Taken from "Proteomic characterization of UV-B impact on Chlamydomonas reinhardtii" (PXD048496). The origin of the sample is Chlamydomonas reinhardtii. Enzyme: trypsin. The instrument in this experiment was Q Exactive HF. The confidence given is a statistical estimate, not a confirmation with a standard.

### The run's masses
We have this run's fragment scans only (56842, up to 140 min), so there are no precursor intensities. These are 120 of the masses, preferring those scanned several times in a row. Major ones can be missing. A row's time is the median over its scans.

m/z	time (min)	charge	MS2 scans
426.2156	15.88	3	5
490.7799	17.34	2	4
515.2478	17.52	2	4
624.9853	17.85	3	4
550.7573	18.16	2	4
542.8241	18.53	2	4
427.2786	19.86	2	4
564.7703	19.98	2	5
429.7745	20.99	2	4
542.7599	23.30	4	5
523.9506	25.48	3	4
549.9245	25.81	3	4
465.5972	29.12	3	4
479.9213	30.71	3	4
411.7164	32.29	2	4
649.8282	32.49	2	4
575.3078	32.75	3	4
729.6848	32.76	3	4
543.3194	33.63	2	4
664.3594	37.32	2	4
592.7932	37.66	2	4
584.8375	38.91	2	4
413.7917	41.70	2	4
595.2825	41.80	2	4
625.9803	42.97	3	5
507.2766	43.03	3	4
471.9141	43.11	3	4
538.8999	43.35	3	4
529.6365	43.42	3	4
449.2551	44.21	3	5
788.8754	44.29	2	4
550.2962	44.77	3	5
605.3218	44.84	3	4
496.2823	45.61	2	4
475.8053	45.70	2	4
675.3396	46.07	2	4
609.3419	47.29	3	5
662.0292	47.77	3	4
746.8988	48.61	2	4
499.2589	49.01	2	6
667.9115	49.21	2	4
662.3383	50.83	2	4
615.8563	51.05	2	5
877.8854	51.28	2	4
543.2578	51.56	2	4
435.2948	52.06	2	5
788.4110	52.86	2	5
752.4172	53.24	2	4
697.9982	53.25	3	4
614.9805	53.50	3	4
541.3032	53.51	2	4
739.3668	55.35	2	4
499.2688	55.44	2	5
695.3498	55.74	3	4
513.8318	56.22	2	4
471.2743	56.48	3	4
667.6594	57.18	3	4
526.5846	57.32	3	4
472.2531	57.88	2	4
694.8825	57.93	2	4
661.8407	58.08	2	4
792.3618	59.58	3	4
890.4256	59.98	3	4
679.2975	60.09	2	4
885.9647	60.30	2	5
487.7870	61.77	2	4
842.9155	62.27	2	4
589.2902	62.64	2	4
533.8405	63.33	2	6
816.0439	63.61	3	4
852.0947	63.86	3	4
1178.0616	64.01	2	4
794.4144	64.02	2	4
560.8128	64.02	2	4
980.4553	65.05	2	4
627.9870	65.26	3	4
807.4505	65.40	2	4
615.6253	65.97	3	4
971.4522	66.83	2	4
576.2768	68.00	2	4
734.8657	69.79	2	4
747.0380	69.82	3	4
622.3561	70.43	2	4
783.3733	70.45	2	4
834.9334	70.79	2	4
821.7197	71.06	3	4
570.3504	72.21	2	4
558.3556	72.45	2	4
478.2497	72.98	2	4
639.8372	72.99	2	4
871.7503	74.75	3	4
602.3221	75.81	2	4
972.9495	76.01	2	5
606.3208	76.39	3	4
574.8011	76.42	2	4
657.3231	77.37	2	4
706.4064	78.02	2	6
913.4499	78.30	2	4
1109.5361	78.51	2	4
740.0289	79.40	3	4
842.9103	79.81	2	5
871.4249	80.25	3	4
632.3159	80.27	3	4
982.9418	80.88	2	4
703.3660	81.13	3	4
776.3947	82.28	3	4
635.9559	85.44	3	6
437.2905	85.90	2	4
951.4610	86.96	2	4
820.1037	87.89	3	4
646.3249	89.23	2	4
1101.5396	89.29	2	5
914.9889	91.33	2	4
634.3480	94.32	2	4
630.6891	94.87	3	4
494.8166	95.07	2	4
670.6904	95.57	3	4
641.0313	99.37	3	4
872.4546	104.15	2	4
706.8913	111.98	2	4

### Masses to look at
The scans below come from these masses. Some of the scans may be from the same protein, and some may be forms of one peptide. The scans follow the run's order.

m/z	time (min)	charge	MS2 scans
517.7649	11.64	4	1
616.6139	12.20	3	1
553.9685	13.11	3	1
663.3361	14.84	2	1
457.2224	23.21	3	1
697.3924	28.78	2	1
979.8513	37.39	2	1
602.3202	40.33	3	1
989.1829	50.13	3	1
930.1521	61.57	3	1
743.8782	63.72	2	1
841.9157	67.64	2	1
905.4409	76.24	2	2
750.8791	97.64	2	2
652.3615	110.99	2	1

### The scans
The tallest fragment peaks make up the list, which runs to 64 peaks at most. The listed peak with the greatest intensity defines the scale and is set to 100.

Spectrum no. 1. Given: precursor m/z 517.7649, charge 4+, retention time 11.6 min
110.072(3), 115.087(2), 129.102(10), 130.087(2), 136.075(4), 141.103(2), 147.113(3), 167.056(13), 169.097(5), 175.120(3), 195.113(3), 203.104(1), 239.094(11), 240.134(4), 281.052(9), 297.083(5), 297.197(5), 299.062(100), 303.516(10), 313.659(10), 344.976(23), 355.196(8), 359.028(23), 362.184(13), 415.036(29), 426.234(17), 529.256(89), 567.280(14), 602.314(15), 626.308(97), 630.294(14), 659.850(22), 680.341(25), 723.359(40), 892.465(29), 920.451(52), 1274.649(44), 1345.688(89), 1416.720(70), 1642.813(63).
Hits: {"APKEPEGPGRPSAAPPPC[Carbamidomethyl]PR": "confident"}
Protein: Uncharacterized protein (CHLRE_05g238364v5, A0A2K3DT10)
Peak assignments:
ion	m/z
a2	141.103
b2	169.097
y1	175.120
int. PP	195.113
int. AAP	240.134
y5(2+)	313.659
int. PKE	355.196
y6(2+)	362.184
b4	426.234
y4	529.256
b12(2+)	602.314
y5	626.308
y6	723.359
b13	1274.649
b14	1345.688
y14	1416.720
y16	1642.813

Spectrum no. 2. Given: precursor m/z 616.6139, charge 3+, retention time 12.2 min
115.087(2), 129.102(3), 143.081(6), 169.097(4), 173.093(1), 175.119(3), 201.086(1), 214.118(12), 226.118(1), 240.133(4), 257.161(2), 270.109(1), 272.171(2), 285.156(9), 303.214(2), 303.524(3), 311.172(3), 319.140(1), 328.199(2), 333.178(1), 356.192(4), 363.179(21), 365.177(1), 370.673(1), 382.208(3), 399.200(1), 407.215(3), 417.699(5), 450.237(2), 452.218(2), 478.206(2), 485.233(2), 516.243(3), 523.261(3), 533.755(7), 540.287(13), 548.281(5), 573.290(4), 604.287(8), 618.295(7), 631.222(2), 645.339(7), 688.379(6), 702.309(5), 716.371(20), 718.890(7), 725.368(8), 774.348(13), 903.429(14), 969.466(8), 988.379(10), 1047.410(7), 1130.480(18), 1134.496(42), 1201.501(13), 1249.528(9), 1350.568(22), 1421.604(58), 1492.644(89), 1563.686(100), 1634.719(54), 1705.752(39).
Hits: {"AAAAAAATDANDRAEDMGR": "confident"}
Protein: Uncharacterized protein (CHLRE_06g255100v5, A0A2K3DMB8)
Peak assignments:
ion	m/z
a2	115.087
b2	143.081
int. AT	173.093
y1	175.119
int. AE	201.086
b3	214.118
a4	257.161
b4	285.156
a5	328.199
b5	356.192
y3	363.179
y7(2+)	417.699
y4	478.206
y13-H2O(2+)	702.309
y10	1134.496
y11	1249.528
y12	1350.568
y13	1421.604
y14	1492.644
y15	1563.686
y16	1634.719
y17	1705.752

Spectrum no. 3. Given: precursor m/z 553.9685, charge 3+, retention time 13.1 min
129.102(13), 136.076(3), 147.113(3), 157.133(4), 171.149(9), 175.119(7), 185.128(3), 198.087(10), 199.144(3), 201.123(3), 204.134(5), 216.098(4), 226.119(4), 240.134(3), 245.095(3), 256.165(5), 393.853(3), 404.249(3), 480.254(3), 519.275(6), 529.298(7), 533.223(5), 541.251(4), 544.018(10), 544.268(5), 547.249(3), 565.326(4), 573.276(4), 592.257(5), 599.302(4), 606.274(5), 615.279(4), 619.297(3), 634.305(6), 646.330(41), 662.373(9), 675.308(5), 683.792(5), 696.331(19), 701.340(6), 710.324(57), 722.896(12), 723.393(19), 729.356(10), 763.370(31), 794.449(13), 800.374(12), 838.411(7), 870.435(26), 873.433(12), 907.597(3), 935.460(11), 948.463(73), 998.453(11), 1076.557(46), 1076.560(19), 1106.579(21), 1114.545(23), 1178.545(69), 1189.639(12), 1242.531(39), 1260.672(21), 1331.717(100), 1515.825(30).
Hits: {"GSALAAIKGEKDDTVGK": "confident"}
Protein: Elongation factor Tu (CHLRE_06g259150v5, A0A2K3DML6)
Peak assignments:
ion	m/z
y1-H2O	129.102
y1	147.113
b3-H2O	198.087
y2	204.134
b3	216.098
int. ALA	256.165
y4	404.249
y5	519.275
y6	634.305
y14(2+)	722.896
y14(2+) M+1	723.393
y8-H2O	873.433
y9	948.463
y10	1076.557
y11	1189.639
y12	1260.672
y13	1331.717
y15	1515.825

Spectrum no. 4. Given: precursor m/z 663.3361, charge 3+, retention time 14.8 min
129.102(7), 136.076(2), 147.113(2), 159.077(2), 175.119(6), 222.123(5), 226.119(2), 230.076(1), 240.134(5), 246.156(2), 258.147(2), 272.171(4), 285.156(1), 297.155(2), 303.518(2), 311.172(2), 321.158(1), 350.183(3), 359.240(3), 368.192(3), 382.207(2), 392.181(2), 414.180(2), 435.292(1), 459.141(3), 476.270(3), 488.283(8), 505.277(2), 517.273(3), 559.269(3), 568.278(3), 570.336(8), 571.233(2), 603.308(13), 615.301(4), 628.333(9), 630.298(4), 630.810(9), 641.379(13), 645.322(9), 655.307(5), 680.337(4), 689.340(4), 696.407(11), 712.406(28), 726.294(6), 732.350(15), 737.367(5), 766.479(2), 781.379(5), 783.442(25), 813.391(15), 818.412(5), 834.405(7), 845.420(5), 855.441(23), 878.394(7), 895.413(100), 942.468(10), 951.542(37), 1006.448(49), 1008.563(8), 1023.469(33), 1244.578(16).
Hits: {"TTGGNRNTVQGLTGGGGAAGGGK": "tentative"}
Protein: ABC transporter domain-containing protein (CHLRE_12g527100v5, A0A2K3D4J6), if the peptide is right
Peak assignments:
ion	m/z
y1-H2O	129.102
y1	147.113
y7	517.273
y13-NH3	942.468

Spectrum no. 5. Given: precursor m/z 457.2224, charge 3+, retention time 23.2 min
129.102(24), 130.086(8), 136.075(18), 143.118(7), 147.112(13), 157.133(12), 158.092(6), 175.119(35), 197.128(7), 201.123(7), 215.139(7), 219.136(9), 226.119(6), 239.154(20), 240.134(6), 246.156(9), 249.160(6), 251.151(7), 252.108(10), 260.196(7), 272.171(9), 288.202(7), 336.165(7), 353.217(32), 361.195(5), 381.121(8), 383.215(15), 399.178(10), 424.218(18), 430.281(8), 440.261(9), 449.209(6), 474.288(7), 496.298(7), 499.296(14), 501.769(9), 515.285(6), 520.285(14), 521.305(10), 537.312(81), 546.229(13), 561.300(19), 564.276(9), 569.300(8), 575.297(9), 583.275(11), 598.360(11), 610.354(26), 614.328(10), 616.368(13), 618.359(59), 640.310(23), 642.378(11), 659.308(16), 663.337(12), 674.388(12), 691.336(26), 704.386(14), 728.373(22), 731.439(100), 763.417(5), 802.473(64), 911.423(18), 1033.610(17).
Hits: no reliable match

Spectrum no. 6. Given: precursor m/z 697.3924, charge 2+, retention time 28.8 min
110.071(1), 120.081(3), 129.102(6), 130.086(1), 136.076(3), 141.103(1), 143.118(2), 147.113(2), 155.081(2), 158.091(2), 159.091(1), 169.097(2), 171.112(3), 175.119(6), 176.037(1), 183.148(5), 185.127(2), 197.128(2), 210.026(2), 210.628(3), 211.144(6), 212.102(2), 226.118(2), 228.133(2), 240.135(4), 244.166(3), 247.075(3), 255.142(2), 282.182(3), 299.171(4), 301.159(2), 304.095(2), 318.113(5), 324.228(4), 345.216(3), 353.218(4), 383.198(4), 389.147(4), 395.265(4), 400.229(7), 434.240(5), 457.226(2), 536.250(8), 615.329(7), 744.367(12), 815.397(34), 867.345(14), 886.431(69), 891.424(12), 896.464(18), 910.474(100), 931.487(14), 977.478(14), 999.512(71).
Hits: {"LAPLLAAESQPQR": "confident"}
Protein: Uncharacterized protein (CHLRE_10g461000v5, A0A2K3DBV4)
Peak assignments:
ion	m/z
int. AP-CO	141.103
y1-NH3	158.091
int. AP	169.097
y1	175.119
int. PL-CO	183.148
b2	185.127
int. PL	211.144
int. QP	226.118
b3	282.182
int. PLL	324.228
y3-NH3	383.198
b4	395.265
y3	400.229
y5	615.329
y6	744.367
y7	815.397
y8	886.431
y9	999.512

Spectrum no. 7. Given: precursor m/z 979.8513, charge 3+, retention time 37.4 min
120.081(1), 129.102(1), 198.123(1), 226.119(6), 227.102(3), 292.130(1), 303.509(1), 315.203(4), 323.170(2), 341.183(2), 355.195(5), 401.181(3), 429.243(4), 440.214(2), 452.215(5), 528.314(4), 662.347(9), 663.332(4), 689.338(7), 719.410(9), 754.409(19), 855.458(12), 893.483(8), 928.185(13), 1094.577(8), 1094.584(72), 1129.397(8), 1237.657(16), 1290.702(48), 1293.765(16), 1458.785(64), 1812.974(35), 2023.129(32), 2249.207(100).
Hits: {"TAFGSPQPEPLPEKPAPVPAATPEVNPAK": "fairly confident"}
Protein: Reticulon-like protein (CHLRE_16g689087v5, A8JAH1)
Peak assignments:
ion	m/z
immonium F	120.081
y1-H2O	129.102
int. PQ-CO	198.123
int. PQ	226.119
int. PE	227.102
int. FGS	292.130
y3	315.203
int. PQP	323.170
int. PAAT	341.183
int. PEK	355.195
y4	429.243
int. PEVN	440.214
int. PQPE	452.215
y5	528.314
int. PQPEPL	662.347
int. PEPLPE	663.332
b7	689.338
y7	754.409
y8	855.458
y11	1094.584
y24(2+)	1237.657
y13	1290.702
y15	1458.785
y18	1812.974
y20	2023.129
y22	2249.207

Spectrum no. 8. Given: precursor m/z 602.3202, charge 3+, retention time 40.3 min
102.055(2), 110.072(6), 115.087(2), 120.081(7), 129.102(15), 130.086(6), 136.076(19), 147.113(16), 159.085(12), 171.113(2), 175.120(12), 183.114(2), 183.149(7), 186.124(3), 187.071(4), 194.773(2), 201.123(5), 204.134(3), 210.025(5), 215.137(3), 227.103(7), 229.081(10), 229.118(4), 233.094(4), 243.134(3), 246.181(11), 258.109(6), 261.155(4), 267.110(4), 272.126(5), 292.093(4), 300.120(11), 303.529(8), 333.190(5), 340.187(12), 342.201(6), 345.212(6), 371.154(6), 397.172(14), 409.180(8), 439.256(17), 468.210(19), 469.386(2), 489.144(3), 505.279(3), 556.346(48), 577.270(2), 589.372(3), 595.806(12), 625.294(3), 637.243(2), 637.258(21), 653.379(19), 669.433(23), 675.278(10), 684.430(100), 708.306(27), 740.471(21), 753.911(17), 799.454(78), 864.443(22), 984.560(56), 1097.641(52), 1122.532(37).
Hits: {"[Acetyl]-ADAAEHALGKDPIEVVK": "confident"}
Protein: Reticulon-like protein (CHLRE_16g689087v5, A8JAH1)
Peak assignments:
ion	m/z
immonium E	102.055
immonium H	110.072
y1-H2O	129.102
y1-NH3	130.086
y1	147.113
int. LG	171.113
int. GK	186.124
int. DA	187.071
int. EV-CO	201.123
int. IE-CO	215.137
b2	229.081
int. EV	229.118
int. IE	243.134
y2	246.181
int. DAA	258.109
int. EH	267.110
a3	272.126
b3	300.120
int. PIE	340.187
int. IEV	342.201
b4	371.154
int. AAEH	409.180
int. PIEV	439.256
b6	637.258
y12(2+)	653.379
y6	684.430
b7	708.306
y7	799.454
y9	984.560
y10	1097.641

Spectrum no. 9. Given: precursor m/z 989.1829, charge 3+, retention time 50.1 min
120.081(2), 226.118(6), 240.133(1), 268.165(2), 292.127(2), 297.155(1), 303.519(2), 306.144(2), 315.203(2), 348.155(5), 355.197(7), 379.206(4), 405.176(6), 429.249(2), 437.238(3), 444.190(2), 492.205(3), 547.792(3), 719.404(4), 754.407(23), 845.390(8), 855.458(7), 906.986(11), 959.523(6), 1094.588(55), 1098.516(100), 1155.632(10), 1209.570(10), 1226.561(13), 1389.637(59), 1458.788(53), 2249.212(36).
Hits: {"[Formyl]-TAFGSPQPEPLPEKPAPVPAATPEVNPAK": "doubtful"}
Protein: Reticulon-like protein (CHLRE_16g689087v5, A8JAH1), if the peptide is right
Peak assignments:
ion	m/z
immonium F	120.081
int. PQ	226.118
int. PAA	240.133
int. APV	268.165
int. FGS	292.127
y3	315.203
b3	348.155
int. PEK	355.197
b4	405.176
y4	429.249
int. PEPL	437.238
b5	492.205
y11(2+)	547.792
y7	754.407
y8	855.458
y18(2+)	906.986
y11	1094.588
y15	1458.788
y22	2249.212

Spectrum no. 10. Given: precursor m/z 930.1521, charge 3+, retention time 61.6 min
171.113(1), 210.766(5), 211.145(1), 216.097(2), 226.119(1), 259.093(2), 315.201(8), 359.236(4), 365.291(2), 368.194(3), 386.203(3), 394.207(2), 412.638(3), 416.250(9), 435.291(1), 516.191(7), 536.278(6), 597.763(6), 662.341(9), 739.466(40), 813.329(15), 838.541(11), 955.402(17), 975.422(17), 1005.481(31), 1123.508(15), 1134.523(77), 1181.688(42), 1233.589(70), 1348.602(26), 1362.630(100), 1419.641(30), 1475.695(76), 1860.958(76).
Hits: {"AGEEEPAEAAPAAATAAVGAGSAVPLITPAK": "fairly confident"}
Protein: Uncharacterized protein (CHLRE_07g326250v5, A0A2K3DJI9)
Peak assignments:
ion	m/z
int. AGS	216.097
y3	315.201
y4	416.250
b5	516.191
y7	739.466
b8	813.329
y8	838.541
b10	955.402
b12	1123.508
y13	1181.688
b15-H2O	1348.602
b16-H2O	1419.641
Probable second peptide in the scan: GLSQLEVEDEVTSDLAR (2+, m/z 930.96): b2 171.113, b4 386.203, y9 1005.481, y10 1134.523, y11 1233.589, y12 1362.630

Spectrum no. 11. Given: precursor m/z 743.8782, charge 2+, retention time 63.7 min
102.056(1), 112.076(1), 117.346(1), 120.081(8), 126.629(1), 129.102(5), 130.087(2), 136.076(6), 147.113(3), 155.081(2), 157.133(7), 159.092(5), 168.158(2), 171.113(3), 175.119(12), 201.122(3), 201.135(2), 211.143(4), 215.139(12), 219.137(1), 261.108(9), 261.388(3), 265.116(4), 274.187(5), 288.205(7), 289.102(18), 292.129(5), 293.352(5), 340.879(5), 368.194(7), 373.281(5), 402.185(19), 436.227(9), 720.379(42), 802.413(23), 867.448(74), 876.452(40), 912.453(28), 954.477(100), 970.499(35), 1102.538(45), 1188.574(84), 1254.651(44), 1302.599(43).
Hits: {"ALNSFSFGQVNFR": "confident"}
Protein: Uncharacterized 341.7 kDa protein in psbD-psbC intergenic region (Q32065)
Peak assignments:
ion	m/z
immonium F	120.081
a2	157.133
y1	175.119
int. SFG	292.129
b4-H2O	368.194
y3	436.227
y6	720.379
y7	867.448
y8	954.477
y10	1188.574
y11	1302.599

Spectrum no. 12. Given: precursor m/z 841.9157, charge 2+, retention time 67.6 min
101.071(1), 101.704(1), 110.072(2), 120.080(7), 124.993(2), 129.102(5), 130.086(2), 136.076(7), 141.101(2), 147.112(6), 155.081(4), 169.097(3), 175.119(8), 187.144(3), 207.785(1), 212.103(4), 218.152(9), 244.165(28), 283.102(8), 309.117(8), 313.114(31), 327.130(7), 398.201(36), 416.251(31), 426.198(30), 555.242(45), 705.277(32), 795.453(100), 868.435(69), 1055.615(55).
Hits: {"[Gln->pyro-Glu]-QSNLEFLTSTYPTAK": "confident"}
Protein: Uncharacterized 341.7 kDa protein in psbD-psbC intergenic region (Q32065)
Peak assignments:
ion	m/z
immonium Q	101.071
immonium F	120.080
y1-H2O	129.102
y1-NH3	130.086
immonium Y	136.076
y1	147.112
y2	218.152
b3	313.114
a4	398.201
y4	416.251
b4	426.198
b5	555.242
y8	868.435

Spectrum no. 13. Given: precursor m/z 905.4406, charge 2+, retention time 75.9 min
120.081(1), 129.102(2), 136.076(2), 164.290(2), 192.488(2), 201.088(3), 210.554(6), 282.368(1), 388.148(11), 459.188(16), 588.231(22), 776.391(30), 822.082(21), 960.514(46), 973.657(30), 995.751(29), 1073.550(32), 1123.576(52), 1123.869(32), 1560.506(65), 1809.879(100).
Hits: {"[Gln->pyro-Glu]-QFEAEVYALTKEEGGR": "fairly confident"}
Protein: Elongation factor Tu (CHLRE_06g259150v5, A0A2K3DML6)
Peak assignments:
ion	m/z
immonium F	120.081
immonium Y	136.076
b3	388.148
b4	459.188
b5	588.231
y7	776.391
y9	960.514
y10	1123.576
parent	1809.879

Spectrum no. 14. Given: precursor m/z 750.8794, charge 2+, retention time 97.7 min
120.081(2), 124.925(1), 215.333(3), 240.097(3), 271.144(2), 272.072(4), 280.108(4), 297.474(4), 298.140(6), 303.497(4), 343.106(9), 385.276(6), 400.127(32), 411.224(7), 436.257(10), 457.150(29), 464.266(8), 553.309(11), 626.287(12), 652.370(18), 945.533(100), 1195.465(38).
Hits: {"C[Pyro-carbamidomethyl]GAAGGVPEALVAAFK": "tentative"}
Protein: Uncharacterized protein (CHLRE_04g213250v5, A0A2K3DTW7), if the peptide is right
Peak assignments:
ion	m/z
immonium F	120.081
b3	272.072
int. PEA	298.140
b4	343.106
b5	400.127
int. PEAL	411.224
y4	436.257
b6	457.150
y9-H2O(2+)	464.266
y9	945.533

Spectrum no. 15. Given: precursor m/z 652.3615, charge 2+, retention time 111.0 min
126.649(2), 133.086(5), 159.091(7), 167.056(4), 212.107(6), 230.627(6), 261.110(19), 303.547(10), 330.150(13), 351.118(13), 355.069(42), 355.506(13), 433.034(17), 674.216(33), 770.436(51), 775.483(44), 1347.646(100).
Hits: {"[Gln->pyro-Glu]-QFAAQAVGFLLR": "tentative"}
Protein: Uncharacterized protein (CHLRE_10g461000v5, A0A2K3DBV4), if the peptide is right
Peak assignments:
ion	m/z
b3	330.150
y7	775.483

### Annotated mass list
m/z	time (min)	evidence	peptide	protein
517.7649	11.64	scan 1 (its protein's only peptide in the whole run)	APKEPEGPGRPSAAPPPC[Carbamidomethyl]PR	Uncharacterized protein (A0A2K3DT10) (rests on one peptide)
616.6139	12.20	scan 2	AAAAAAATDANDRAEDMGR	Uncharacterized protein (A0A2K3DMB8)
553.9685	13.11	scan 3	GSALAAIKGEKDDTVGK	Elongation factor Tu (A0A2K3DML6)
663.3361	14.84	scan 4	TTGGNRNTVQGLTGGGGAAGGGK (only a guess)	ABC transporter domain-containing protein (A0A2K3D4J6), if the peptide is right
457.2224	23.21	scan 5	unknown	-
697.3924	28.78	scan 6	LAPLLAAESQPQR	Uncharacterized protein (A0A2K3DBV4)
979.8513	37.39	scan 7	TAFGSPQPEPLPEKPAPVPAATPEVNPAK	Reticulon-like protein (A8JAH1)
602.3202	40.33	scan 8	[Acetyl]-ADAAEHALGKDPIEVVK	Reticulon-like protein (A8JAH1)
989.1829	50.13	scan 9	[Formyl]-TAFGSPQPEPLPEKPAPVPAATPEVNPAK (only a guess)	Reticulon-like protein (A8JAH1), if the peptide is right
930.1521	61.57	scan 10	AGEEEPAEAAPAAATAAVGAGSAVPLITPAK	Uncharacterized protein (A0A2K3DJI9)
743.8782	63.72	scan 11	ALNSFSFGQVNFR	Uncharacterized 341.7 kDa protein in psbD-psbC intergenic region (Q32065)
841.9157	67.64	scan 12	[Gln->pyro-Glu]-QSNLEFLTSTYPTAK	Uncharacterized 341.7 kDa protein in psbD-psbC intergenic region (Q32065)
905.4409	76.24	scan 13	[Gln->pyro-Glu]-QFEAEVYALTKEEGGR	Elongation factor Tu (A0A2K3DML6)
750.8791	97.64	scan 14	C[Pyro-carbamidomethyl]GAAGGVPEALVAAFK (only a guess)	Uncharacterized protein (A0A2K3DTW7), if the peptide is right
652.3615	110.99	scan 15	[Gln->pyro-Glu]-QFAAQAVGFLLR (uncertain)	Uncharacterized protein (A0A2K3DBV4), if the peptide is right

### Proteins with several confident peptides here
- Scans 3 and 13: 2 peptides of Elongation factor Tu (CHLRE_06g259150v5, A0A2K3DML6). These scans cover residues 221-237 and 355-370 of its 445 residues.
- Scans 7 and 8: 2 peptides of Reticulon-like protein (CHLRE_16g689087v5, A8JAH1). These scans cover residues 2-18 and 39-67 of its 353 residues. Scan 9 may belong here too.
- Scans 11 and 12: 2 peptides of Uncharacterized 341.7 kDa protein in psbD-psbC intergenic region (Q32065). These scans cover residues 595-607 and 1192-1206 of its 2971 residues.